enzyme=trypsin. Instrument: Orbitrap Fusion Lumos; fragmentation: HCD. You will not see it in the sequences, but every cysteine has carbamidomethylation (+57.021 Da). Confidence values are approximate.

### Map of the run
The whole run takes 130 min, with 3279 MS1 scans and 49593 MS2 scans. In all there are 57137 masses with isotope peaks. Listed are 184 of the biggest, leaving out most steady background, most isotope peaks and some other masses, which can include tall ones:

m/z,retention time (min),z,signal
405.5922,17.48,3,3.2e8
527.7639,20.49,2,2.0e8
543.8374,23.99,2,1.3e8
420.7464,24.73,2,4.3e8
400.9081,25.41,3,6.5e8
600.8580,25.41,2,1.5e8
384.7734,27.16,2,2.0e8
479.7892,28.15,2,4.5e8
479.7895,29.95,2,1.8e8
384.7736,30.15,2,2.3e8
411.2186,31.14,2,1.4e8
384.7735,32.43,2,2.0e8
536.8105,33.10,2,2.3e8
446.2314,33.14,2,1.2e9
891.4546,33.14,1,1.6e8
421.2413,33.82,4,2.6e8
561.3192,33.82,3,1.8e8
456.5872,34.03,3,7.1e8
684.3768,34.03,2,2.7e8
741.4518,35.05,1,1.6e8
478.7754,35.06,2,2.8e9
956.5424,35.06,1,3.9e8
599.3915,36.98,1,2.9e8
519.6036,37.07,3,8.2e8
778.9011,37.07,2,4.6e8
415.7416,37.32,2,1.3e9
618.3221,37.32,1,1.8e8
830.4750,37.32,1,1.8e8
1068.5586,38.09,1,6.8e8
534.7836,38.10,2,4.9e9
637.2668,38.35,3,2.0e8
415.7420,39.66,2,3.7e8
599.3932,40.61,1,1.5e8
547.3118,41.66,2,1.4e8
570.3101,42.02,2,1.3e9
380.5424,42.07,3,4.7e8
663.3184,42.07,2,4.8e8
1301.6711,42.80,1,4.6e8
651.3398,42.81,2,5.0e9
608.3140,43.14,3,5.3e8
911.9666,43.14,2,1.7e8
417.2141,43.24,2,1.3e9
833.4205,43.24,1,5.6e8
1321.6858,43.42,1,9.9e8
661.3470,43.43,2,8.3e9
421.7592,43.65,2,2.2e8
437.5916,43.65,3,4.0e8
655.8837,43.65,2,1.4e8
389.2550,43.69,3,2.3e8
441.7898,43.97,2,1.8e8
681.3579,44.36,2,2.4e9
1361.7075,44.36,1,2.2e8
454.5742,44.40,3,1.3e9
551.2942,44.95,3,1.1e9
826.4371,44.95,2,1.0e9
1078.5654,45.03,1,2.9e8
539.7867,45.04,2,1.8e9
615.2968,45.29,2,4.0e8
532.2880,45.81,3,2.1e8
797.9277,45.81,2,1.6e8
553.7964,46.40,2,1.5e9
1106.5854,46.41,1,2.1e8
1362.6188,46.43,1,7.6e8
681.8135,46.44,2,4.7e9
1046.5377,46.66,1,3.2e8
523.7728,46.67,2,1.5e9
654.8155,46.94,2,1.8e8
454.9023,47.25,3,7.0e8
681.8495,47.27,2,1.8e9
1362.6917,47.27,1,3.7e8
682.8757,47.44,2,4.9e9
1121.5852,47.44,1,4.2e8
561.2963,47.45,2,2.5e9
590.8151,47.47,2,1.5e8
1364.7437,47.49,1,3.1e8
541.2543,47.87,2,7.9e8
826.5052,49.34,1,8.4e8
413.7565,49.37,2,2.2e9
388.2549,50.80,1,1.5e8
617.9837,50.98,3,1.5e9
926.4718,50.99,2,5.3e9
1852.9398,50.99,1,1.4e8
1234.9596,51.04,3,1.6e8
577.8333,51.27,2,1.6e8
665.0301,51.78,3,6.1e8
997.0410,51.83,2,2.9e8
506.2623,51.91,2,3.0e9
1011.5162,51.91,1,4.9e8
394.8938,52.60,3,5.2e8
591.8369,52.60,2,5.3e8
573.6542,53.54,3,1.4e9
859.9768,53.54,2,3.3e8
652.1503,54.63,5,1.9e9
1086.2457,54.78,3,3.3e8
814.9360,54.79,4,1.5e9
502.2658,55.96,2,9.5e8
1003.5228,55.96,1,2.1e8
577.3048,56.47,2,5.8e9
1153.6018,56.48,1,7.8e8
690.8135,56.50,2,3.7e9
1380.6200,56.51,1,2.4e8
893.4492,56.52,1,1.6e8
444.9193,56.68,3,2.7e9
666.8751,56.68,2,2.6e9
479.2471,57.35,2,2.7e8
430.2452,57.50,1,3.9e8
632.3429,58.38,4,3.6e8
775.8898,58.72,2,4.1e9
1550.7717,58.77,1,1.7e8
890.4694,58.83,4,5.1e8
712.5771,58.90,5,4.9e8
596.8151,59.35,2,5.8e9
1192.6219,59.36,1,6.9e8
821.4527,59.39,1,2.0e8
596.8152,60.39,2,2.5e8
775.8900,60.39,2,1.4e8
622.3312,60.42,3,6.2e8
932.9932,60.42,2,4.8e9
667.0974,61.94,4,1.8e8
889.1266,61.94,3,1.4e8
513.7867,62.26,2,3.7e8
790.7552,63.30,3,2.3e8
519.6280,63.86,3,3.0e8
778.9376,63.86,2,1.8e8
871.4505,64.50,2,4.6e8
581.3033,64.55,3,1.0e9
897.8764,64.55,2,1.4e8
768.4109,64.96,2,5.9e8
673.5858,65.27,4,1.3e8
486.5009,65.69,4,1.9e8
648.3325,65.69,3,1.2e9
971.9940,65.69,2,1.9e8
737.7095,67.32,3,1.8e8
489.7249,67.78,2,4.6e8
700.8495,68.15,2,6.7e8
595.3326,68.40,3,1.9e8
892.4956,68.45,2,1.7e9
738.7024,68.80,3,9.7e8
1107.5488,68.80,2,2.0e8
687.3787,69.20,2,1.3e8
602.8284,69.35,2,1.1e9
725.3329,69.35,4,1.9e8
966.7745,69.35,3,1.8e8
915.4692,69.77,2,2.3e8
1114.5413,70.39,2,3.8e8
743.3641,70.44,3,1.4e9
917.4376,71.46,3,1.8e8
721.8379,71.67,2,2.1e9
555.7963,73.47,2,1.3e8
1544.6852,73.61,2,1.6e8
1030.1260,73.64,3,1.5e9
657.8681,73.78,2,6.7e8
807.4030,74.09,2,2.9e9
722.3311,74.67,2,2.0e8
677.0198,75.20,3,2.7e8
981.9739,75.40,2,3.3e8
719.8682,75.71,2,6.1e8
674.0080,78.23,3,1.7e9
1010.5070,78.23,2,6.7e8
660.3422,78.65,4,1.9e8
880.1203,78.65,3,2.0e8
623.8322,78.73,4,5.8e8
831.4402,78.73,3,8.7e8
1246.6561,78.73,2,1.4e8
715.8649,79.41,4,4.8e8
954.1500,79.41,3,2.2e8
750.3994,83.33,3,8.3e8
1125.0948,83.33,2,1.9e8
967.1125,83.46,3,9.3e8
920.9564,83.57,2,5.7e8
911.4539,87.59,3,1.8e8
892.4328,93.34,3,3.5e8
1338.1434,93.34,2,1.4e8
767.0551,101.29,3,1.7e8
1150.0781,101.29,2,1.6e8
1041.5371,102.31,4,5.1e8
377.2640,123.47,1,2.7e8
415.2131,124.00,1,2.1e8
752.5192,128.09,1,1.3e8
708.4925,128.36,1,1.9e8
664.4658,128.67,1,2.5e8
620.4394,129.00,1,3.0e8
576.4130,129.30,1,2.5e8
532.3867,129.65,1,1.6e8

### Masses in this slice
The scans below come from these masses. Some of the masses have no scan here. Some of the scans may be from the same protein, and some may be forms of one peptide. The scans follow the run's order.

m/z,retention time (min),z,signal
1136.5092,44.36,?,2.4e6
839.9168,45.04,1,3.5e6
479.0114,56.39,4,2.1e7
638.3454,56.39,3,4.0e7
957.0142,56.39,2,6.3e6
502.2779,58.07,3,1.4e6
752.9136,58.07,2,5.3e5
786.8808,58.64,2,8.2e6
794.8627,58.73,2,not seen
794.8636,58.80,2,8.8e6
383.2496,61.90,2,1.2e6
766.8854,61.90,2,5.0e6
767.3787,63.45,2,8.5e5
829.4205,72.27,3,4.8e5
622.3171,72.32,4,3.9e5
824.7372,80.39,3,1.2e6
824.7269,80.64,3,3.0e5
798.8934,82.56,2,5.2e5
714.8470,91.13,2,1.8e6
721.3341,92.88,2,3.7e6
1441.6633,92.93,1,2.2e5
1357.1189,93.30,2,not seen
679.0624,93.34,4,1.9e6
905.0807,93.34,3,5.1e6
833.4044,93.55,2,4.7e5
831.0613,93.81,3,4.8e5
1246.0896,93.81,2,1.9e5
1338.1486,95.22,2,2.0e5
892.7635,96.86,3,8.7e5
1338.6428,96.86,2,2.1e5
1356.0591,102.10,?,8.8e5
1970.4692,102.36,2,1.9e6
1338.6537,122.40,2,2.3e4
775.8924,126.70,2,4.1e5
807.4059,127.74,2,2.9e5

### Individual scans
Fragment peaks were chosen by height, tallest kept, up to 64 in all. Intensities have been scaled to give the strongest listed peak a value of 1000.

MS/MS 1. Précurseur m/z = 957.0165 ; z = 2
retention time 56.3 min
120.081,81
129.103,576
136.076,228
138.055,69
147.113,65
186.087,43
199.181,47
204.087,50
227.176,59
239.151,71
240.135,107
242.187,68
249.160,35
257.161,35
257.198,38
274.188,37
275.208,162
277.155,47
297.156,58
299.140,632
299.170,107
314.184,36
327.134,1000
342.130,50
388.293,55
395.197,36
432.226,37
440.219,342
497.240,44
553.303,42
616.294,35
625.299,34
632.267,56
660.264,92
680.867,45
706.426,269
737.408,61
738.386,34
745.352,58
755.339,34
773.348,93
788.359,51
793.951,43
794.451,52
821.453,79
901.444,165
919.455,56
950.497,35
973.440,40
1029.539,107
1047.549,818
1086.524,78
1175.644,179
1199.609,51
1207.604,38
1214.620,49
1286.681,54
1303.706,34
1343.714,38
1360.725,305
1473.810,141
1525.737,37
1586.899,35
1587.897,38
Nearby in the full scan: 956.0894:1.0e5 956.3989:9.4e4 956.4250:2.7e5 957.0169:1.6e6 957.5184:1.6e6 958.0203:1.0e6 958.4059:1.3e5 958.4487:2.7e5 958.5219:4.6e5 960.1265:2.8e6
Candidate: YYILGQKPEDGGGFLKK 99%
Peak labels: 147.113 = y1, 275.208 = y2, 388.293 = y3, 706.426 = y7, 821.453 = y8, 950.497 = y9, 1047.549 = y10, 1175.644 = y11, 1303.706 = y12, 1360.725 = y13, 680.867 = y13++, 1473.810 = y14, 737.408 = y14++, 1586.899 = y15, 793.951 = y15++, 327.134 = b2, 440.219 = b3, 553.303 = b4, 738.386 = b6, 1207.604 = b10, 1525.737 = b14, 129.103 = y1-H2O, 257.198 = y2-H2O, 1029.539 = y10-H2O, 1286.681 = y12-NH3, 299.140 = a2, 186.087 = int GQ, 199.181 = int IL-CO, 227.176 = int IL, 242.187 = int LK, 249.160 = int YI-CO, 257.161 = int QK, 277.155 = int YI, 299.170 = int LGQ, 314.184 = int GQK, 342.130 = int PED, 120.081 = F immonium, 136.076 = Y immonium, 794.451 = y15++ isotope, 1587.897 = y15 isotope

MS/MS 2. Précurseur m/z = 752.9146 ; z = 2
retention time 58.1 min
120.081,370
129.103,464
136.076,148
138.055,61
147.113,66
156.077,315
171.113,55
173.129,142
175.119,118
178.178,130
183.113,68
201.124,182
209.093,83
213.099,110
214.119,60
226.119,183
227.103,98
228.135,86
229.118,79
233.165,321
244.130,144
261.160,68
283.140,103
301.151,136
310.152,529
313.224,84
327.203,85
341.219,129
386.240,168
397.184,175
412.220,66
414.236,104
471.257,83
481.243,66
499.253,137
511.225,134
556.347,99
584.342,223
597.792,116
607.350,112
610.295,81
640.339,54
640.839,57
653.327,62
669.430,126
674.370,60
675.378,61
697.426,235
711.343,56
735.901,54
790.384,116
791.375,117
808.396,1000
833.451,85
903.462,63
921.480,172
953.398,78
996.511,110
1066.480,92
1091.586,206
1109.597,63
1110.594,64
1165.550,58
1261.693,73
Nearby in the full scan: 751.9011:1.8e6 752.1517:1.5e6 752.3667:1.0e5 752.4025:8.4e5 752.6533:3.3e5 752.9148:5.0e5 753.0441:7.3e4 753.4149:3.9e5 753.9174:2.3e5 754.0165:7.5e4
Candidate: DKGIGLIPTVNSPGH 99%
Peak labels: 156.077 = y1, 213.099 = y2, 310.152 = y3, 397.184 = y4, 511.225 = y5, 610.295 = y6, 711.343 = y7, 808.396 = y8, 921.480 = y9, 1091.586 = y11, 1261.693 = y13, 244.130 = b2, 301.151 = b3, 414.236 = b4, 471.257 = b5, 584.342 = b6, 697.426 = b7, 675.378 = b14++, 790.384 = y8-H2O, 791.375 = y8-NH3, 903.462 = y9-H2O, 226.119 = b2-H2O, 227.103 = b2-NH3, 283.140 = b3-H2O, 386.240 = a4, 556.347 = a6, 669.430 = a7, 171.113 = int GI, 173.129 = int TV-CO, 183.113 = int TV-H2O, 201.124 = int TV, 214.119 = int VN, 228.135 = int GIG, 341.219 = int GIGL, 412.220 = int PTVN, 499.253 = int PTVNS

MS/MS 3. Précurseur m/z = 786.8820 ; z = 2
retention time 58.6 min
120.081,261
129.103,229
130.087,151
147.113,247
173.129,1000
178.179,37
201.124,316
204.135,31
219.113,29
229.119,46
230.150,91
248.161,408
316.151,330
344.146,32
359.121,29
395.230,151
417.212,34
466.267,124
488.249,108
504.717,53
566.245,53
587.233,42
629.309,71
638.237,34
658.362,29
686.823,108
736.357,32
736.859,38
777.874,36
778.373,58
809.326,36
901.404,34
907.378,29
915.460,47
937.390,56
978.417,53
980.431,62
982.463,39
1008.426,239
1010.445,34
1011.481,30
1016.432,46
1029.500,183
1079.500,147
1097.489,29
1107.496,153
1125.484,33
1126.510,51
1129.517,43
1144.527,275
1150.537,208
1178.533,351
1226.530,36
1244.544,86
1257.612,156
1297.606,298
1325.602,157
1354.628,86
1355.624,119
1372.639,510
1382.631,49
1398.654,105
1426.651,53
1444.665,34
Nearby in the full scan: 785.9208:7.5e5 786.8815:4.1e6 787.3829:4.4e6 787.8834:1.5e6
Candidate: TVDLDNEQAVAFTK + a sodium ion in place of a proton (+21.982 Da) (site open) 90%
Peak labels: 147.113 = y1, 248.161 = y2, 395.230 = y3, 466.267 = y4, 1144.527 = y10, 1257.612 = y11, 629.309 = y11++, 1372.639 = y12, 686.823 = y12++, 736.357 = y13++, 201.124 = b2, 316.151 = b3, 566.245 = b5, 809.326 = b7, 937.390 = b8, 1008.426 = b9, 1107.496 = b10, 1178.533 = b11, 1325.602 = b12, 1426.651 = b13, 129.103 = y1-H2O, 130.087 = y1-NH3, 230.150 = y2-H2O, 1126.510 = y10-H2O, 1354.628 = y12-H2O, 1355.624 = y12-NH3, 173.129 = a2, 980.431 = a9, 1079.500 = a10, 1150.537 = a11, 1297.606 = a12, 1398.654 = a13, 777.874 = precursor-H2O++, 778.373 = precursor-NH3++, 219.113 = int AF, 229.119 = int DL, 120.081 = F immonium, 736.859 = y13++ isotope

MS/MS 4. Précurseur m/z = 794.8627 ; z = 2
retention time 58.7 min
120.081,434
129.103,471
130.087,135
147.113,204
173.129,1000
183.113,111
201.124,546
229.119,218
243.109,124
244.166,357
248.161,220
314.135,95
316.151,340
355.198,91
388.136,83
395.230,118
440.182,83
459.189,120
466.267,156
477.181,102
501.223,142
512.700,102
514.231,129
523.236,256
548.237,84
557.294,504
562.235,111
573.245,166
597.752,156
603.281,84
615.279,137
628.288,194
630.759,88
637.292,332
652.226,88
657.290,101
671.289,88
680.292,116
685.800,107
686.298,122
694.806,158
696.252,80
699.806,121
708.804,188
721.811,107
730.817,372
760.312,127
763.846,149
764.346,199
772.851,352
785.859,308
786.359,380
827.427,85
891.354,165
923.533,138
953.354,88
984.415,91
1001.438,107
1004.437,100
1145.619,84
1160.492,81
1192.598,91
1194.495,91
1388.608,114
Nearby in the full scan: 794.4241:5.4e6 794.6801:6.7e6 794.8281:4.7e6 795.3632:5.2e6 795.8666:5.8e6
Relative to scan 3, the neutral mass is about 15.96 Da heavier. The peaks in common include scan 3's b2, b3, y1, y2, y3 and y4. Shifted by that mass, divided by the ion's charge: scan 3's b8 to 953.354, b11 to 1194.495, y10 to 1160.492, y11++ to 637.292, y12 to 1388.608.
Candidate: TVDLDNEQAVAFTK plus a calcium ion in place of two protons (+37.947 Da), site not determined 90%
Peak labels: 147.113 = y1, 248.161 = y2, 395.230 = y3, 466.267 = y4, 523.236 = y9++, 1160.492 = y10, 637.292 = y11++, 1388.608 = y12, 694.806 = y12++, 201.124 = b2, 316.151 = b3, 953.354 = b8, 1194.495 = b11, 129.103 = y1-H2O, 130.087 = y1-NH3, 514.231 = y9-H2O++, 628.288 = y11-H2O++, 685.800 = y12-H2O++, 686.298 = y12-NH3++, 183.113 = b2-H2O, 173.129 = a2, 785.859 = precursor-H2O++, 229.119 = int DL, 120.081 = F immonium, 786.359 = precursor-H2O++ isotope

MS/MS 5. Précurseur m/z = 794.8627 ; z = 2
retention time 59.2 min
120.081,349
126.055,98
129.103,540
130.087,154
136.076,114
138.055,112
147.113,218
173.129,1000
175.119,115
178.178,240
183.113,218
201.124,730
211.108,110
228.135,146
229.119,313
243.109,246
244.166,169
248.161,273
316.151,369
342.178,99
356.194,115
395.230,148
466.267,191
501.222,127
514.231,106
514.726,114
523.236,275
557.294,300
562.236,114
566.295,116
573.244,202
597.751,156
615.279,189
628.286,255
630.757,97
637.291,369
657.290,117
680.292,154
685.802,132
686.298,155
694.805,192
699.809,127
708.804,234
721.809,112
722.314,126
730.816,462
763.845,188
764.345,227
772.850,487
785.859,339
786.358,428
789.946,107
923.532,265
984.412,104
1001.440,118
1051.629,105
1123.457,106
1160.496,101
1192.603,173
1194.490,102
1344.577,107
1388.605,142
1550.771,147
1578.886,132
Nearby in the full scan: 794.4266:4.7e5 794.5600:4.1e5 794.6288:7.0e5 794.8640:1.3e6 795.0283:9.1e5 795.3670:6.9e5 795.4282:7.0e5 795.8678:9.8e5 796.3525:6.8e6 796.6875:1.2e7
Same precursor as scan 4 and at about the same time. Shared peaks include scan 4's y2, y3, y4, y9++, y10, y11++, y12 and y12++.
Candidate: TVDLDNEQAVAFTK with a calcium ion in place of two protons (+37.947 Da) (unlocalised) 90%
Peak labels: 147.113 = y1, 248.161 = y2, 395.230 = y3, 466.267 = y4, 523.236 = y9++, 1160.496 = y10, 637.291 = y11++, 1388.605 = y12, 694.805 = y12++, 201.124 = b2, 316.151 = b3, 1123.457 = b10, 1194.490 = b11, 129.103 = y1-H2O, 130.087 = y1-NH3, 514.231 = y9-H2O++, 514.726 = y9-NH3++, 628.286 = y11-H2O++, 685.802 = y12-H2O++, 686.298 = y12-NH3++, 183.113 = b2-H2O, 173.129 = a2, 785.859 = precursor-H2O++, 786.358 = precursor-NH3++, 229.119 = int DL, 120.081 = F immonium

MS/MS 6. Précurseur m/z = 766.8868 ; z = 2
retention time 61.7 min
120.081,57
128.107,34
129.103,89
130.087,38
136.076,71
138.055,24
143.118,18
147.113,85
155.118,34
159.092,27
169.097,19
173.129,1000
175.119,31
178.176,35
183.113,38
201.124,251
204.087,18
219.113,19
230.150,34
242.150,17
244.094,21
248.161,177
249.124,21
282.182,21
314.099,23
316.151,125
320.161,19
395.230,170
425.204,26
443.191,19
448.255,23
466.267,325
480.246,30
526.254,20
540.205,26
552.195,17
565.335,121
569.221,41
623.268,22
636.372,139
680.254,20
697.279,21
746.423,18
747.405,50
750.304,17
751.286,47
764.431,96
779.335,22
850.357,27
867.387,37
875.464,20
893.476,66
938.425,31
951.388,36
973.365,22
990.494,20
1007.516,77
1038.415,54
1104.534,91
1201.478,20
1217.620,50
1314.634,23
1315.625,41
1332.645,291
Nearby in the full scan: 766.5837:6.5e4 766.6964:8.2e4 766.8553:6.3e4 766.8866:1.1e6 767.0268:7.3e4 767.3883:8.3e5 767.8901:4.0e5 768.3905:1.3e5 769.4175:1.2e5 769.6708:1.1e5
Relative to scan 3, the neutral mass is about 39.99 Da lighter. The peaks in common include that scan's b2, b3, y1, y2, y3 and y4. Shifted by that mass: that scan's b5 to 526.254, y10 to 1104.534, y11 to 1217.620, y12 to 1332.645.
Candidate: TVDLD(-18.01)NEQAVAFTK 90%
Peak labels: 147.113 = y1, 248.161 = y2, 395.230 = y3, 466.267 = y4, 565.335 = y5, 636.372 = y6, 764.431 = y7, 893.476 = y8, 1007.516 = y9, 1104.534 = y10, 1217.620 = y11, 1332.645 = y12, 201.124 = b2, 316.151 = b3, 526.254 = b5, 129.103 = y1-H2O, 130.087 = y1-NH3, 230.150 = y2-H2O, 448.255 = y4-H2O, 746.423 = y7-H2O, 747.405 = y7-NH3, 875.464 = y8-H2O, 990.494 = y9-NH3, 1314.634 = y12-H2O, 1315.625 = y12-NH3, 183.113 = b2-H2O, 623.268 = b6-NH3, 173.129 = a2, 219.113 = int AF, 242.150 = int AVA, 244.094 = int NE, 249.124 = int FT, 320.161 = int AFT, 425.204 = int VDLD(-18.01), 443.191 = int NEQA, 120.081 = F immonium

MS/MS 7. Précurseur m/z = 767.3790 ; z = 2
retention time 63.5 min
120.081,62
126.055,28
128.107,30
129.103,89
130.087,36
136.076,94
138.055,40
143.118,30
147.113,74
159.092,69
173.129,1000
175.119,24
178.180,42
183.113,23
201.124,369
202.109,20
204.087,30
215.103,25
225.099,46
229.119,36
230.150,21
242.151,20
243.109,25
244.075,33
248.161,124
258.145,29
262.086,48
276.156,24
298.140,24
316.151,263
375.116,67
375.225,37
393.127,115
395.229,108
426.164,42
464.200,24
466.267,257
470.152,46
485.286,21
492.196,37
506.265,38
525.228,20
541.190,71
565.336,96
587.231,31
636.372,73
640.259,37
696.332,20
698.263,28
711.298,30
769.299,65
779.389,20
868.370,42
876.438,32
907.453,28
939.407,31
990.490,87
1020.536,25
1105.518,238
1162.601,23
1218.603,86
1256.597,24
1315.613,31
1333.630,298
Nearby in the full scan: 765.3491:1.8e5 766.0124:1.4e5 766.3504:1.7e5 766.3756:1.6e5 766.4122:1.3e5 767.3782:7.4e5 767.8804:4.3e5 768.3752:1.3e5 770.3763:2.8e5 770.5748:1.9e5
Against scan 6, this peptide measures about 0.98 Da heavier. Recurring here: that scan's b2, b3, y1, y2, y3, y4, y5 and y6. Moved by the same mass: that scan's y10 to 1105.518, y11 to 1218.603, y12 to 1333.630.
Candidate: TVDLDNEQ(-17.03)AVAFTK 60%; TVDLDN(-17.03)EQAVAFTK 15%
Peak labels for the first candidate: 147.113 = y1, 248.161 = y2, 395.229 = y3, 466.267 = y4, 565.336 = y5, 636.372 = y6, 990.490 = y9, 1105.518 = y10, 1218.603 = y11, 1333.630 = y12, 201.124 = b2, 316.151 = b3, 129.103 = y1-H2O, 130.087 = y1-NH3, 230.150 = y2-H2O, 1315.613 = y12-H2O, 183.113 = b2-H2O, 298.140 = b3-H2O, 173.129 = a2, 215.103 = int VD, 229.119 = int DL, 242.151 = int AVA, 426.164 = int NEQ(-17.03)A, 470.152 = int DNEQ(-17.03), 120.081 = F immonium

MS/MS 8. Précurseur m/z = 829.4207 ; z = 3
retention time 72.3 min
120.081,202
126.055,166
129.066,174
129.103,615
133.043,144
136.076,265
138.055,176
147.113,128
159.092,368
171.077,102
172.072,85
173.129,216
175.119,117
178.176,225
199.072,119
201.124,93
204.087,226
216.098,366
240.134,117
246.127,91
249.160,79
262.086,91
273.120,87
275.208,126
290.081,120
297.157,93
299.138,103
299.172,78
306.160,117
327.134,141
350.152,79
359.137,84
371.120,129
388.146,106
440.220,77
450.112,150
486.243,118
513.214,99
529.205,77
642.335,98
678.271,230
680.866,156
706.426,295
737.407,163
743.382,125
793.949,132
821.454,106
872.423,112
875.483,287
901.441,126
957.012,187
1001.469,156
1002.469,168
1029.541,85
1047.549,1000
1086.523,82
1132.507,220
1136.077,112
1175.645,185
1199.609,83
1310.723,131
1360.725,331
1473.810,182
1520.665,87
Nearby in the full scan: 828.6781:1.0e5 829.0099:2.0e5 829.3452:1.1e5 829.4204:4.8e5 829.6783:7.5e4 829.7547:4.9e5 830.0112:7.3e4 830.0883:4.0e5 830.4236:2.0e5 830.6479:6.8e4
Compared with scan 1, this peptide measures about 573.22 Da heavier. Recurring here: that scan's y8, y10, y11, y13, y13++, y14, y14++ and y15++.
Candidate: TNGDWYYILGQKPEDGGGFLKK 99%
Peak labels: 147.113 = y1, 275.208 = y2, 706.426 = y7, 821.454 = y8, 1047.549 = y10, 1175.645 = y11, 1360.725 = y13, 680.866 = y13++, 1473.810 = y14, 737.407 = y14++, 793.949 = y15++, 875.483 = y16++, 957.012 = y17++, 1136.077 = y20++, 216.098 = b2, 273.120 = b3, 388.146 = b4, 129.103 = y1-H2O, 1029.541 = y10-H2O, 199.072 = b2-NH3, 371.120 = b4-NH3, 172.072 = int NG, 299.138 = int YY-CO, 299.172 = int LGQ, 327.134 = int YY, 350.152 = int WY, 359.137 = int GDW, 440.220 = int YYI, 513.214 = int WYY, 120.081 = F immonium, 136.076 = Y immonium, 159.092 = W immonium

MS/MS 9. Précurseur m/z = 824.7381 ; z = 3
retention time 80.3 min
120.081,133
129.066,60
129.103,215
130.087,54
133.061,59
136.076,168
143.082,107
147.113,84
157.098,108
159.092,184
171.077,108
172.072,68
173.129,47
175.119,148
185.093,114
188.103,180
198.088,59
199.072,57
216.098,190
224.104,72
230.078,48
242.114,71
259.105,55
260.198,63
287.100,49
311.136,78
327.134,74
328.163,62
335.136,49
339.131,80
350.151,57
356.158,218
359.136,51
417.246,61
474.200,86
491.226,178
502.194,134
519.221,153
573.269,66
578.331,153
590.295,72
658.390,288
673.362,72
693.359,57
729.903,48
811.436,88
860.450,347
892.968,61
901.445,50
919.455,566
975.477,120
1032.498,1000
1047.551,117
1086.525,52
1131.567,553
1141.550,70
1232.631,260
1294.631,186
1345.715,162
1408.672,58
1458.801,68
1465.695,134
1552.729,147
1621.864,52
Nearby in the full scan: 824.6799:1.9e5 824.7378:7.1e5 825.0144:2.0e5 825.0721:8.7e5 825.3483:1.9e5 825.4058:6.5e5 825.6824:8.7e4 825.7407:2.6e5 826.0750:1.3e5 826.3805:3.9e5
Candidate: NTNGDWYYILGQKPEDGGGFLK 99%
Peak labels: 147.113 = y1, 260.198 = y2, 578.331 = y6, 693.359 = y7, 919.455 = y9, 1047.551 = y10, 1232.631 = y12, 1345.715 = y13, 673.362 = y13++, 1458.801 = y14, 729.903 = y14++, 1621.864 = y15, 811.436 = y15++, 892.968 = y16++, 216.098 = b2, 502.194 = b5, 129.103 = y1-H2O, 130.087 = y1-NH3, 901.445 = y9-H2O, 198.088 = b2-H2O, 199.072 = b2-NH3, 188.103 = a2, 172.072 = int GGG, 230.078 = int DGG, 287.100 = int NGD, 359.136 = int GDW, 120.081 = F immonium, 136.076 = Y immonium, 159.092 = W immonium

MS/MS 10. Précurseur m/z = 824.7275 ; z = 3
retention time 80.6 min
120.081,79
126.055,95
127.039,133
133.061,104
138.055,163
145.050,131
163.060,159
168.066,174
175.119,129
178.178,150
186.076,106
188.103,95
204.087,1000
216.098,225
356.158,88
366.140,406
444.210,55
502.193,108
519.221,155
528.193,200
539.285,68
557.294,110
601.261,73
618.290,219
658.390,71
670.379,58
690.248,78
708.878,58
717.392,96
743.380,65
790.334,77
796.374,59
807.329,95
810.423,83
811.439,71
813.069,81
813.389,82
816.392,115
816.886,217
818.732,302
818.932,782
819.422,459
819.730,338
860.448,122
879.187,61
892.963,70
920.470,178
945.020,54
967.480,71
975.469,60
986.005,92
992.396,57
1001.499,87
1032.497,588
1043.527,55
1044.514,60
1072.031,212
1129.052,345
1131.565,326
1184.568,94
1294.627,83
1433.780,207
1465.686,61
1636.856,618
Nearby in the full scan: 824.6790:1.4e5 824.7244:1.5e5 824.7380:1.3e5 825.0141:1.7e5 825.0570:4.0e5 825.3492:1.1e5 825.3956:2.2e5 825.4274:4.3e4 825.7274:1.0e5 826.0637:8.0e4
The same precursor as scan 9 and at about the same time. Recurring here: that scan's b2, b5, y15++ and y16++.
Candidate: NTNGDWYYILGQKPEDGGGFLK 75%
Peak labels: 811.439 = y15++, 892.963 = y16++, 986.005 = y17++, 1043.527 = y18++, 1072.031 = y19++, 1129.052 = y20++, 216.098 = b2, 502.193 = b5, 816.886 = b14-H2O++, 188.103 = a2, 818.732 = precursor-H2O+++, 120.081 = F immonium

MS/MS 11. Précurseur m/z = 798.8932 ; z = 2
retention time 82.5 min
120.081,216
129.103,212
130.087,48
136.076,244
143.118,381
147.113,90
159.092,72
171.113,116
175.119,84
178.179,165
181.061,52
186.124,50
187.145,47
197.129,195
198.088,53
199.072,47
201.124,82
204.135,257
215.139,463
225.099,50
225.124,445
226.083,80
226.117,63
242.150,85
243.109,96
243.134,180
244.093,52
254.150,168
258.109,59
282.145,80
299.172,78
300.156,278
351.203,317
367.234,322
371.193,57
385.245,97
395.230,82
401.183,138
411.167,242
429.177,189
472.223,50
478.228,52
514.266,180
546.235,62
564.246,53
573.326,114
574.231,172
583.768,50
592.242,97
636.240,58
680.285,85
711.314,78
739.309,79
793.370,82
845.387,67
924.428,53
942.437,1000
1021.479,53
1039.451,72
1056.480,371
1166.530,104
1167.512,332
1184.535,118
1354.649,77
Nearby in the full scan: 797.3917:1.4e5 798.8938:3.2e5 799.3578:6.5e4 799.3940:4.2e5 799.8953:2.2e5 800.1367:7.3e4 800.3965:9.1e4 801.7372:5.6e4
Candidate: ELGIQNPN(-17.03)FSYFGK 70%
Peak labels: 147.113 = y1, 204.135 = y2, 351.203 = y3, 514.266 = y4, 845.387 = y7, 942.437 = y8, 1056.480 = y9, 1184.535 = y10, 1354.649 = y12, 243.134 = b2, 300.156 = b3, 129.103 = y1-H2O, 130.087 = y1-NH3, 186.124 = y2-H2O, 924.428 = y8-H2O, 1039.451 = y9-NH3, 1166.530 = y10-H2O, 1167.512 = y10-NH3, 583.768 = y10-H2O++, 225.124 = b2-H2O, 282.145 = b3-H2O, 395.230 = b4-H2O, 215.139 = a2, 143.118 = int LG-CO, 171.113 = int LG, 242.150 = int IQ, 243.109 = int QN, 299.172 = int GIQ, 429.177 = int PN(-17.03)FS, 592.242 = int PN(-17.03)FSY, 739.309 = int PN(-17.03)FSYF, 120.081 = F immonium, 136.076 = Y immonium

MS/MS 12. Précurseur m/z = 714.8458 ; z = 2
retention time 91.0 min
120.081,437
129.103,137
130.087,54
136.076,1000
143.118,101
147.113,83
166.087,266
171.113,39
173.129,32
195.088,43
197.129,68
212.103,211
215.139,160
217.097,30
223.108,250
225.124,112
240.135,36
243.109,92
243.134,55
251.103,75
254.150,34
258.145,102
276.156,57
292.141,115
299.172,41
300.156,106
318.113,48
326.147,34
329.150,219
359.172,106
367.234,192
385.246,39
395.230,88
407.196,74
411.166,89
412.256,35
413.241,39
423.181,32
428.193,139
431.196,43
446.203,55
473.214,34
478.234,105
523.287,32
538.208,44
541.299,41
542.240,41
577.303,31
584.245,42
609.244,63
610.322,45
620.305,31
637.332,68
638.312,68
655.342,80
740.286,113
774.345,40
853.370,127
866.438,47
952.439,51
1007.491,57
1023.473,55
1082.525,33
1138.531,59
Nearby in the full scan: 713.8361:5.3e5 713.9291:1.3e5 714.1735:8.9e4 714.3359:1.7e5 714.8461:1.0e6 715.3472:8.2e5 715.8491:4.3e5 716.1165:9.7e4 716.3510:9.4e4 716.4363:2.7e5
Candidate: ELGIQNPNFSYF 99%
Peak labels: 166.087 = y1, 329.150 = y2, 774.345 = y6, 243.134 = b2, 300.156 = b3, 413.241 = b4, 541.299 = b5, 655.342 = b6, 866.438 = b8, 225.124 = b2-H2O, 395.230 = b4-H2O, 523.287 = b5-H2O, 637.332 = b6-H2O, 638.312 = b6-NH3, 1082.525 = b10-H2O, 215.139 = a2, 385.246 = a4, 143.118 = int LG-CO, 171.113 = int LG, 212.103 = int NP, 223.108 = int SY-CO, 243.109 = int QN, 251.103 = int SY, 299.172 = int GIQ, 326.147 = int NPN, 359.172 = int PNF, 412.256 = int LGIQ, 446.203 = int PNFS, 473.214 = int NPNF, 120.081 = F immonium, 136.076 = Y immonium

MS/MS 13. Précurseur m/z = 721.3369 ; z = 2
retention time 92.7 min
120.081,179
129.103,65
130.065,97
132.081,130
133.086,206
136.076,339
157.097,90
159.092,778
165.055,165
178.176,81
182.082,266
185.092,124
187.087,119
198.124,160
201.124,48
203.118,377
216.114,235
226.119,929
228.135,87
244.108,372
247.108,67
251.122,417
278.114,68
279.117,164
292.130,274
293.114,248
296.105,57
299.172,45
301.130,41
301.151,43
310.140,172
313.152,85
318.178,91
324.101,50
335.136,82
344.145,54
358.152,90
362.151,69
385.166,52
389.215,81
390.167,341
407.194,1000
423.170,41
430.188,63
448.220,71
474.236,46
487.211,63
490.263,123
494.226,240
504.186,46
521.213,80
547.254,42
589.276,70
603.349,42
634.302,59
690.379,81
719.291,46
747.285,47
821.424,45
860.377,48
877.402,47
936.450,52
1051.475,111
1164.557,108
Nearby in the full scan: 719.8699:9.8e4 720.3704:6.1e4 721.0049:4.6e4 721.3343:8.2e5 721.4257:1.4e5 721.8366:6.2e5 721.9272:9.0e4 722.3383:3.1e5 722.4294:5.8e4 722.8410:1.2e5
Candidate: GWWGYNLASPQY 99%
Peak labels: 182.082 = y1, 310.140 = y2, 407.194 = y3, 494.226 = y4, 244.108 = b2, 430.188 = b3, 487.211 = b4, 877.402 = b7, 292.130 = y2-H2O, 293.114 = y2-NH3, 390.167 = y3-NH3, 547.254 = y5-H2O, 747.285 = b6-NH3, 860.377 = b7-NH3, 216.114 = a2, 157.097 = int SP-CO, 185.092 = int SP, 198.124 = int PQ-CO, 226.119 = int PQ, 228.135 = int NL, 278.114 = int YN, 299.172 = int NLA, 313.152 = int SPQ, 335.136 = int GYN, 448.220 = int GYNL, 521.213 = int WGYN, 136.076 = Y immonium, 159.092 = W immonium

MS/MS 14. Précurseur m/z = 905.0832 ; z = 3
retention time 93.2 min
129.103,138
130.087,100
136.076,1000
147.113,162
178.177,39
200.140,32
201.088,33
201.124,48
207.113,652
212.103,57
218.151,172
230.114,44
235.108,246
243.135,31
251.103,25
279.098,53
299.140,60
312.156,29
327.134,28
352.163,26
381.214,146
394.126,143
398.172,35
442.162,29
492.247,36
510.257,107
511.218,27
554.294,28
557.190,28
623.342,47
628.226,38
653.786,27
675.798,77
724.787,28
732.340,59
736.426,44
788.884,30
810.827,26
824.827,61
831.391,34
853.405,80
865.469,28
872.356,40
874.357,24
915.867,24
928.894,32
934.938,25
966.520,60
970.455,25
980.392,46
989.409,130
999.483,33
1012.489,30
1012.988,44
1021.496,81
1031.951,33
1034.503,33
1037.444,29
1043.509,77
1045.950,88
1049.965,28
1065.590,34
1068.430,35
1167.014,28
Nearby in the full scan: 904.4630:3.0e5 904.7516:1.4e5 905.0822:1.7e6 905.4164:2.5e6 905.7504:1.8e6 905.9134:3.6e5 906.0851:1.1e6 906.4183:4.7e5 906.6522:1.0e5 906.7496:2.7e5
Candidate: AYYDDPNGTALTQAEVTELIEYAK, carrying a calcium ion in place of two protons (+37.947 Da) at an undetermined site 90%
Peak labels: 147.113 = y1, 218.151 = y2, 381.214 = y3, 510.257 = y4, 623.342 = y5, 736.426 = y6, 865.469 = y7, 966.520 = y8, 1065.590 = y9, 1043.509 = y19++, 235.108 = b2, 398.172 = b3, 628.226 = b5, 1068.430 = b10, 129.103 = y1-H2O, 130.087 = y1-NH3, 200.140 = y2-H2O, 201.124 = y2-NH3, 492.247 = y4-H2O, 1034.503 = y19-H2O++, 207.113 = a2, 212.103 = int PN, 230.114 = int TQ, 243.135 = int EL, 251.103 = int YD-CO, 279.098 = int YD, 299.140 = int YY-CO, 327.134 = int YY, 394.126 = int YDD, 442.162 = int YYD, 554.294 = int PNGTAL, 557.190 = int YYDD, 136.076 = Y immonium

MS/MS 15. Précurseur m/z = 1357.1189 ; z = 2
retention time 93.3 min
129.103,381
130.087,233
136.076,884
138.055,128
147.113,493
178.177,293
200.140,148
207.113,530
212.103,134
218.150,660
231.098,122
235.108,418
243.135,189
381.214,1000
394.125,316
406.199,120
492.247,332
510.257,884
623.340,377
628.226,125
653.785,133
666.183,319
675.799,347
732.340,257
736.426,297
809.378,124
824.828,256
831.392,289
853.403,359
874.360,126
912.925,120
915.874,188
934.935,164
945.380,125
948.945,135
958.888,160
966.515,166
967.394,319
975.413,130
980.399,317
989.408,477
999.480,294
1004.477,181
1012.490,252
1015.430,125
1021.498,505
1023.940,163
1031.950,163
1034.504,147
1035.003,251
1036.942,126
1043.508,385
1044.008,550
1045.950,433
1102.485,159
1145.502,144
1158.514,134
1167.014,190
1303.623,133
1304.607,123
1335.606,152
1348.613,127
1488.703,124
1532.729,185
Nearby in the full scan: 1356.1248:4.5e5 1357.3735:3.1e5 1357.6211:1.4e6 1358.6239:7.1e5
Same neutral mass as scan 14, at another charge and at about the same time. Shared peaks include that scan's y1, y2, y3, y4, y5, y6, y8 and y19++.
Candidate: AYYDDPNGTALTQAEVTELIEYAK with a calcium ion in place of two protons (+37.947 Da); the site is not settled 90%
Peak labels: 147.113 = y1, 218.150 = y2, 381.214 = y3, 510.257 = y4, 623.340 = y5, 736.426 = y6, 966.515 = y8, 1303.623 = y11, 1532.729 = y13, 1043.508 = y19++, 235.108 = b2, 628.226 = b5, 129.103 = y1-H2O, 130.087 = y1-NH3, 200.140 = y2-H2O, 492.247 = y4-H2O, 1034.504 = y19-H2O++, 1035.003 = y19-NH3++, 207.113 = a2, 1348.613 = precursor-NH3++, 212.103 = int PN, 231.098 = int TE, 243.135 = int EL, 394.125 = int YDD, 406.199 = int IEY, 136.076 = Y immonium, 1044.008 = y19++ isotope

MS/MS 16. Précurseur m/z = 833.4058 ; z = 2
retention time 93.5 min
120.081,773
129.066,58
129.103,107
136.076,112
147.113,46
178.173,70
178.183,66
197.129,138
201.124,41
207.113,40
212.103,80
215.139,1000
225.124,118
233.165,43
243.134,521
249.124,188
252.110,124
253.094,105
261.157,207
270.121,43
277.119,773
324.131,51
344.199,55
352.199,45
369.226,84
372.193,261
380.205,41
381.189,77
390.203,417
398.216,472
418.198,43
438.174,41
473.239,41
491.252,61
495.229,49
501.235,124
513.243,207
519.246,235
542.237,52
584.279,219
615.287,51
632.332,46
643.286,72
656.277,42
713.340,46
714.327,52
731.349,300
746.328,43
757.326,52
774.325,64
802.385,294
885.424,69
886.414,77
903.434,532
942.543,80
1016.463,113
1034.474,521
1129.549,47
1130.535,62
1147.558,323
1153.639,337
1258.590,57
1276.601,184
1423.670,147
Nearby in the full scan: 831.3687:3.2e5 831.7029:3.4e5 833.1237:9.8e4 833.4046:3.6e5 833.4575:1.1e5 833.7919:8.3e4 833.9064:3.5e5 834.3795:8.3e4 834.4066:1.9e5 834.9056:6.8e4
Candidate: EIFELMTAFADHNK 99%
Peak labels: 147.113 = y1, 261.157 = y2, 398.216 = y3, 513.243 = y4, 584.279 = y5, 731.349 = y6, 802.385 = y7, 903.434 = y8, 1034.474 = y9, 1147.558 = y10, 1276.601 = y11, 1423.670 = y12, 243.134 = b2, 390.203 = b3, 519.246 = b4, 632.332 = b5, 129.103 = y1-H2O, 380.205 = y3-H2O, 381.189 = y3-NH3, 495.229 = y4-H2O, 713.340 = y6-H2O, 714.327 = y6-NH3, 885.424 = y8-H2O, 886.414 = y8-NH3, 1016.463 = y9-H2O, 1129.549 = y10-H2O, 1130.535 = y10-NH3, 1258.590 = y11-H2O, 225.124 = b2-H2O, 372.193 = b3-H2O, 501.235 = b4-H2O, 215.139 = a2, 491.252 = a4, 249.124 = int FE-CO, 252.110 = int HN, 253.094 = int DH, 277.119 = int FE, 324.131 = int ADH, 438.174 = int ADHN, 120.081 = F immonium

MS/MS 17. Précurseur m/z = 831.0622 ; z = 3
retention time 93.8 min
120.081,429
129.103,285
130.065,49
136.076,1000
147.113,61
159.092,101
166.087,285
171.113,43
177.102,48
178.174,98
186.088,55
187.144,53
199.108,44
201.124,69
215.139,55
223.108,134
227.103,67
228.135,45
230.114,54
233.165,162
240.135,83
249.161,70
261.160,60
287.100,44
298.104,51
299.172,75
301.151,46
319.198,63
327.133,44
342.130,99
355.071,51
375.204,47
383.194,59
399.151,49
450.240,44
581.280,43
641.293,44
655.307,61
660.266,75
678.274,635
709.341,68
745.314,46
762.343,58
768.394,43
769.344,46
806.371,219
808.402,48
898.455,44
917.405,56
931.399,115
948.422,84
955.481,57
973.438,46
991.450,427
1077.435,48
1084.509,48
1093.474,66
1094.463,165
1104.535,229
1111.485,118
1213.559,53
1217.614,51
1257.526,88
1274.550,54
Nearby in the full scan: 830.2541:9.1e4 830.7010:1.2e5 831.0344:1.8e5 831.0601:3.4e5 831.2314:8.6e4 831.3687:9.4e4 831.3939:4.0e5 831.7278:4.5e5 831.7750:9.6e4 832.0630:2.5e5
Candidate: FLNTNGDWYYILGQKPEDGGGF 99%
Peak labels: 166.087 = y1, 223.108 = y2, 678.274 = y7, 806.371 = y8, 991.450 = y10, 1104.535 = y11, 1217.614 = y12, 261.160 = b2, 375.204 = b3, 762.343 = b7, 948.422 = b8, 1111.485 = b9, 1274.550 = b10, 660.266 = y7-H2O, 917.405 = y9-NH3, 973.438 = y10-H2O, 745.314 = b7-NH3, 931.399 = b8-NH3, 1093.474 = b9-H2O, 1094.463 = b9-NH3, 1257.526 = b10-NH3, 233.165 = a2, 171.113 = int LG, 186.088 = int GQ, 199.108 = int PE-CO, 227.103 = int PE, 228.135 = int LN, 287.100 = int NGD, 299.172 = int LGQ, 327.133 = int YY, 342.130 = int PED, 399.151 = int PEDG, 120.081 = F immonium, 136.076 = Y immonium, 159.092 = W immonium

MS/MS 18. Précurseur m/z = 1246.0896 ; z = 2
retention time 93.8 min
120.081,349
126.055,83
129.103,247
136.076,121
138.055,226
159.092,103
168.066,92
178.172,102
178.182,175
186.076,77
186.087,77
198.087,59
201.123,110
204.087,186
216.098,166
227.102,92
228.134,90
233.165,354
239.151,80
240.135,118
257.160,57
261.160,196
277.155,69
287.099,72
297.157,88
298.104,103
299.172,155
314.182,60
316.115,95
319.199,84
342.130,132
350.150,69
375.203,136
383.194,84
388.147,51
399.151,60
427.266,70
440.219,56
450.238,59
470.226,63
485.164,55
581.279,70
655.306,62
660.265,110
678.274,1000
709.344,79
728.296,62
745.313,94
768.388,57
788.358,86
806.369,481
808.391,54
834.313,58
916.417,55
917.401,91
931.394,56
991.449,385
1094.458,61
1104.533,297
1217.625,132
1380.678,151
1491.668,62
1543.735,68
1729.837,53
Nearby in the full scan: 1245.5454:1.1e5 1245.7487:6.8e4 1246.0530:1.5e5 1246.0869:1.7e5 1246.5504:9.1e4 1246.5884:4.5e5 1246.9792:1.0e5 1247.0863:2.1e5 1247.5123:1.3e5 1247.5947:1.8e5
Same neutral mass as scan 17, at another charge and at about the same time. Shared peaks include scan 17's b2, b3, y7, y8, y10, y11 and y12.
Candidate: FLNTNGDWYYILGQKPEDGGGF 90%
Peak labels: 678.274 = y7, 806.369 = y8, 991.449 = y10, 1104.533 = y11, 1217.625 = y12, 1380.678 = y13, 1543.735 = y14, 1729.837 = y15, 261.160 = b2, 375.203 = b3, 660.265 = y7-H2O, 788.358 = y8-H2O, 916.417 = y9-H2O, 917.401 = y9-NH3, 745.313 = b7-NH3, 931.394 = b8-NH3, 1094.458 = b9-NH3, 233.165 = a2, 186.087 = int GQ, 198.087 = int NT-H2O, 216.098 = int NT, 227.102 = int PE, 228.134 = int LN, 257.160 = int QK, 277.155 = int YI, 287.099 = int NGD, 299.172 = int LGQ, 314.182 = int GQK, 342.130 = int PED, 350.150 = int WY, 388.147 = int TNGD, 399.151 = int PEDG, 427.266 = int LGQK, 440.219 = int YYI, 470.226 = int KPED, 120.081 = F immonium, 136.076 = Y immonium, 159.092 = W immonium

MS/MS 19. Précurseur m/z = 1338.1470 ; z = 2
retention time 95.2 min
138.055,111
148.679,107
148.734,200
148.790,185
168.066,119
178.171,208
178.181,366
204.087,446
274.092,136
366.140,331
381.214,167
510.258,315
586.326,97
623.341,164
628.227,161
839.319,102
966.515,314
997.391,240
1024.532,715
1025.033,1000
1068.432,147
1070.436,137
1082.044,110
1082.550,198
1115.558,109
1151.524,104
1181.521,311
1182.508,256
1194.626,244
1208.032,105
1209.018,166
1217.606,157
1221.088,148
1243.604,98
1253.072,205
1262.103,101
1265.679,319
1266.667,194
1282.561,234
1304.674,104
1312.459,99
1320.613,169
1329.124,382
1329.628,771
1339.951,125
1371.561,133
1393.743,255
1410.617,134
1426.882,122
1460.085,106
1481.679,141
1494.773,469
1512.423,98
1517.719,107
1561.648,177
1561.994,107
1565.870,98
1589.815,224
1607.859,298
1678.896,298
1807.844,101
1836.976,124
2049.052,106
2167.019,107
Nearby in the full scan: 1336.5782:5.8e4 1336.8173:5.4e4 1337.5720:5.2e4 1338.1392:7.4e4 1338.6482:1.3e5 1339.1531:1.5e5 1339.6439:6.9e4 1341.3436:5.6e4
Relative to scan 15, the neutral mass is about 37.94 Da lighter. Recurring here: scan 15's b5, y3, y4, y5 and y8. Moved by the same mass, divided by the ion's charge: that scan's y11 to 1265.679, y13 to 1494.773, y19++ to 1024.532.
Candidate: AYYDDPNGTALTQAEVTELIEYAK 99%
Peak labels: 381.214 = y3, 510.258 = y4, 623.341 = y5, 966.515 = y8, 1194.626 = y10, 1265.679 = y11, 1393.743 = y12, 1494.773 = y13, 1607.859 = y14, 1678.896 = y15, 1836.976 = y17, 1024.532 = y19++, 1082.044 = y20++, 1221.088 = y22++, 628.227 = b5, 839.319 = b7, 997.391 = b9, 1068.432 = b10, 1181.521 = b11, 1282.561 = b12, 1410.617 = b13, 1329.124 = precursor-H2O++, 1329.628 = precursor-NH3++, 1025.033 = y19++ isotope, 1082.550 = y20++ isotope

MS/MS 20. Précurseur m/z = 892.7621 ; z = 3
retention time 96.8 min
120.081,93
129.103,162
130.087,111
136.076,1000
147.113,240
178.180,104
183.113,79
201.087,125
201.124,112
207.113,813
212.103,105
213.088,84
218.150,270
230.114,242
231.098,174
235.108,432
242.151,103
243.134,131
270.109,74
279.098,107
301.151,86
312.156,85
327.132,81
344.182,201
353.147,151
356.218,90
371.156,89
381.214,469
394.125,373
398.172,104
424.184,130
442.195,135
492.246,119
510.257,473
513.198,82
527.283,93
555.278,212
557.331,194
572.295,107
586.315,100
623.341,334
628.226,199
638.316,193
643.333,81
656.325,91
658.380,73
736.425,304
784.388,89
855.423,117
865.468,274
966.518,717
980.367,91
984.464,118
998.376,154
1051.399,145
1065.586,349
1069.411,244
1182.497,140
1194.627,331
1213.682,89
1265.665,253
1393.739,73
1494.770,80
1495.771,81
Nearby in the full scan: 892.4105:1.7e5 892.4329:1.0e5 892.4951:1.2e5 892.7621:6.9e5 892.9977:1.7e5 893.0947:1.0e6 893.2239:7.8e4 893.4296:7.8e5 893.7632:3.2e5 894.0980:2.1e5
Against scan 19, the neutral mass is about 0.99 Da heavier. Shared peaks include that scan's b5, y3, y4, y5, y8, y10, y11 and y13. Moved by the same mass: that scan's b9 to 998.376, b10 to 1069.411, b11 to 1182.497.
Candidate: AYYDDPN(+0.98)GTALTQAEVTELIEYAK 95%
Peak labels: 147.113 = y1, 218.150 = y2, 381.214 = y3, 510.257 = y4, 623.341 = y5, 736.425 = y6, 865.468 = y7, 966.518 = y8, 1065.586 = y9, 1194.627 = y10, 1265.665 = y11, 1494.770 = y13, 235.108 = b2, 398.172 = b3, 513.198 = b4, 628.226 = b5, 998.376 = b9, 1069.411 = b10, 1182.497 = b11, 129.103 = y1-H2O, 130.087 = y1-NH3, 201.124 = y2-NH3, 492.246 = y4-H2O, 980.367 = b9-H2O, 1051.399 = b10-H2O, 207.113 = a2, 201.087 = int AE, 212.103 = int TQ-H2O, 213.088 = int DP, 230.114 = int TQ, 231.098 = int TE, 243.134 = int EL, 270.109 = int PN(+0.98)G, 279.098 = int YD, 301.151 = int TQA, 327.132 = int YY, 344.182 = int TEL, 356.218 = int ELI, 371.156 = int PN(+0.98)GT, 394.125 = int YDD, 442.195 = int PN(+0.98)GTA, 555.278 = int PN(+0.98)GTAL, 136.076 = Y immonium, 1495.771 = y13 isotope

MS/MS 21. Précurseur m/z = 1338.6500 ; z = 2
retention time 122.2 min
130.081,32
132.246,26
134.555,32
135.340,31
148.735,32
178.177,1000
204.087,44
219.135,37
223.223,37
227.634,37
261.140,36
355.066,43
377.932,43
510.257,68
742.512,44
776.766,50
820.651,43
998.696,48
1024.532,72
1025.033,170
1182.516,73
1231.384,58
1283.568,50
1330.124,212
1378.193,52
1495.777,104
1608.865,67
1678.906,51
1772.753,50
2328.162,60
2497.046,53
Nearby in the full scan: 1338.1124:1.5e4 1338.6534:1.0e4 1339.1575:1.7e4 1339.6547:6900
Candidate: AYYDDPN(+0.98)GTALTQAEVTELIEYAK 35%; AYYDDPNGTALTQAEVTELIEYAK with an M+1 precursor 10%
Peak labels for the first candidate: 510.257 = y4, 1678.906 = y15, 1025.033 = y19++, 1182.516 = b11, 1283.568 = b12, 1330.124 = precursor-NH3++

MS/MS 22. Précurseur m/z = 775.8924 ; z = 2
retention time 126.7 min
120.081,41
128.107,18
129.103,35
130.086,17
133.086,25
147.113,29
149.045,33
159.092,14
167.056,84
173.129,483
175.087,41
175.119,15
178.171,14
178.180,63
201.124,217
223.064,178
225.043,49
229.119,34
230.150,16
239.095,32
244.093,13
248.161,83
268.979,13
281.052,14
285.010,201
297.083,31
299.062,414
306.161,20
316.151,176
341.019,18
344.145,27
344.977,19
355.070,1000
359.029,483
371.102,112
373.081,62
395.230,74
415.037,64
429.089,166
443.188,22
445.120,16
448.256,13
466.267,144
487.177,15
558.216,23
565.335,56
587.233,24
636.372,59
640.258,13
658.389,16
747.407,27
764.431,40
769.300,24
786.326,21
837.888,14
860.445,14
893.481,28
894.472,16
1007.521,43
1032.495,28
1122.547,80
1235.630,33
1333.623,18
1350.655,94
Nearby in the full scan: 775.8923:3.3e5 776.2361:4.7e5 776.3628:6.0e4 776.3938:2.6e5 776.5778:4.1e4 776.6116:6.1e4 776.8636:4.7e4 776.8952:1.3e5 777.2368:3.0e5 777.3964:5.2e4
Against scan 6, this peptide measures about 18.01 Da heavier. The peaks in common include scan 6's y2, y3, y4, y5, y6, y7, y8 and y9. Moved by the same mass: that scan's y10 to 1122.547, y11 to 1235.630, y12 to 1350.655.
Candidate: TVDLDNEQAVAFTK 99%
Peak labels: 147.113 = y1, 248.161 = y2, 395.230 = y3, 466.267 = y4, 565.335 = y5, 636.372 = y6, 764.431 = y7, 893.481 = y8, 1007.521 = y9, 1122.547 = y10, 1235.630 = y11, 1350.655 = y12, 201.124 = b2, 316.151 = b3, 129.103 = y1-H2O, 130.086 = y1-NH3, 230.150 = y2-H2O, 448.256 = y4-H2O, 747.407 = y7-NH3, 1333.623 = y12-NH3, 173.129 = a2, 344.145 = int DLD, 443.188 = int NEQA, 487.177 = int DNEQ, 120.081 = F immonium

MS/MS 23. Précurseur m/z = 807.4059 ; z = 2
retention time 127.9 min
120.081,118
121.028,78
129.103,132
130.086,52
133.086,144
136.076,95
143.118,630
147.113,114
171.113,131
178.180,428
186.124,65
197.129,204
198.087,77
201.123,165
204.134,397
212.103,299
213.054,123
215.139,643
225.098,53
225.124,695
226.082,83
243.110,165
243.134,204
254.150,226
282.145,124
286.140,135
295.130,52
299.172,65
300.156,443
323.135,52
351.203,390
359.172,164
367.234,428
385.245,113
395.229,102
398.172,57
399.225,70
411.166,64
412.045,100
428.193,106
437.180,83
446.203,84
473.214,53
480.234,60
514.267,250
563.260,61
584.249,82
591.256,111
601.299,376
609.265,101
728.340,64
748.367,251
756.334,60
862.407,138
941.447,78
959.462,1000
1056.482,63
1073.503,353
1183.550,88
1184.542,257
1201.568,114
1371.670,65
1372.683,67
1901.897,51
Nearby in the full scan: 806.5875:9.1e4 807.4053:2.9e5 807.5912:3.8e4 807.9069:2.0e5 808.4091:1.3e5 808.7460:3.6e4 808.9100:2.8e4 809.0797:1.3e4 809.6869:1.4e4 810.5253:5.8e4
Relative to scan 12, this peptide measures about 185.12 Da heavier. Recurring here: that scan's b2 and b3. Moved by the same mass: that scan's y1 to 351.203 (y3 here), y2 to 514.267 (y4 here), y6 to 959.462 (y8 here).
Candidate: ELGIQNPNFSYFGK 99%
Peak labels: 147.113 = y1, 204.134 = y2, 351.203 = y3, 514.267 = y4, 601.299 = y5, 748.367 = y6, 862.407 = y7, 959.462 = y8, 480.234 = y8++, 1073.503 = y9, 1201.568 = y10, 1371.670 = y12, 243.134 = b2, 300.156 = b3, 129.103 = y1-H2O, 130.086 = y1-NH3, 186.124 = y2-H2O, 941.447 = y8-H2O, 1056.482 = y9-NH3, 1183.550 = y10-H2O, 1184.542 = y10-NH3, 225.124 = b2-H2O, 282.145 = b3-H2O, 395.229 = b4-H2O, 215.139 = a2, 143.118 = int LG-CO, 171.113 = int LG, 212.103 = int NP, 243.110 = int QN, 299.172 = int GIQ, 359.172 = int PNF, 398.172 = int FSY, 446.203 = int PNFS, 473.214 = int NPNF, 609.265 = int PNFSY, 756.334 = int PNFSYF, 120.081 = F immonium, 136.076 = Y immonium, 1372.683 = y12 isotope

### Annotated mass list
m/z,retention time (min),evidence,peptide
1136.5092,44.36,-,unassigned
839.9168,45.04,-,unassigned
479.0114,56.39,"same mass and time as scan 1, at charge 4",YYILGQKPEDGGGFLKK
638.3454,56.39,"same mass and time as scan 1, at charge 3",YYILGQKPEDGGGFLKK
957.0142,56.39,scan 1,YYILGQKPEDGGGFLKK
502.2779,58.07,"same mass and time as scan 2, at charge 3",DKGIGLIPTVNSPGH
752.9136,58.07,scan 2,DKGIGLIPTVNSPGH
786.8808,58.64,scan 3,TVDLDNEQAVAFTK with a sodium ion in place of a proton (+21.982 Da); the site is not settled
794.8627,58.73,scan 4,TVDLDNEQAVAFTK with a calcium ion in place of two protons (+37.947 Da); the site is not settled
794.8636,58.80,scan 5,"TVDLDNEQAVAFTK and a calcium ion in place of two protons (+37.947 Da), position not fixed by the fragments"
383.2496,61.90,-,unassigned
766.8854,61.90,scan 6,TVDLD(-18.01)NEQAVAFTK
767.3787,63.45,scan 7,TVDLDNEQ(-17.03)AVAFTK (uncertain)
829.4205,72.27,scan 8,TNGDWYYILGQKPEDGGGFLKK
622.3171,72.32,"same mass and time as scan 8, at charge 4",TNGDWYYILGQKPEDGGGFLKK
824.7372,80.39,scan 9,NTNGDWYYILGQKPEDGGGFLK
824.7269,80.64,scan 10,NTNGDWYYILGQKPEDGGGFLK (uncertain)
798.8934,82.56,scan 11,ELGIQNPN(-17.03)FSYFGK (uncertain)
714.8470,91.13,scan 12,ELGIQNPNFSYF
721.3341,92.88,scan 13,GWWGYNLASPQY
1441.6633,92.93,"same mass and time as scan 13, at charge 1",GWWGYNLASPQY
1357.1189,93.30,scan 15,AYYDDPNGTALTQAEVTELIEYAK + a calcium ion in place of two protons (+37.947 Da) (site open)
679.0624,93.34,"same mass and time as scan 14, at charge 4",AYYDDPNGTALTQAEVTELIEYAK with a calcium ion in place of two protons (+37.947 Da) (unlocalised)
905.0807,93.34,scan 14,"AYYDDPNGTALTQAEVTELIEYAK plus a calcium ion in place of two protons (+37.947 Da), site not determined"
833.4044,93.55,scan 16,EIFELMTAFADHNK
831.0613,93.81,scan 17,FLNTNGDWYYILGQKPEDGGGF
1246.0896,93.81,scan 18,FLNTNGDWYYILGQKPEDGGGF
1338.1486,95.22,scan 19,AYYDDPNGTALTQAEVTELIEYAK
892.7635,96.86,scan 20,AYYDDPN(+0.98)GTALTQAEVTELIEYAK
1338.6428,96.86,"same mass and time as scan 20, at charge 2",AYYDDPN(+0.98)GTALTQAEVTELIEYAK
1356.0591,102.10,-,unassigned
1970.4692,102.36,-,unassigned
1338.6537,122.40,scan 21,AYYDDPN(+0.98)GTALTQAEVTELIEYAK (only a guess)
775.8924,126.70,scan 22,TVDLDNEQAVAFTK
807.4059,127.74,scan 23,ELGIQNPNFSYFGK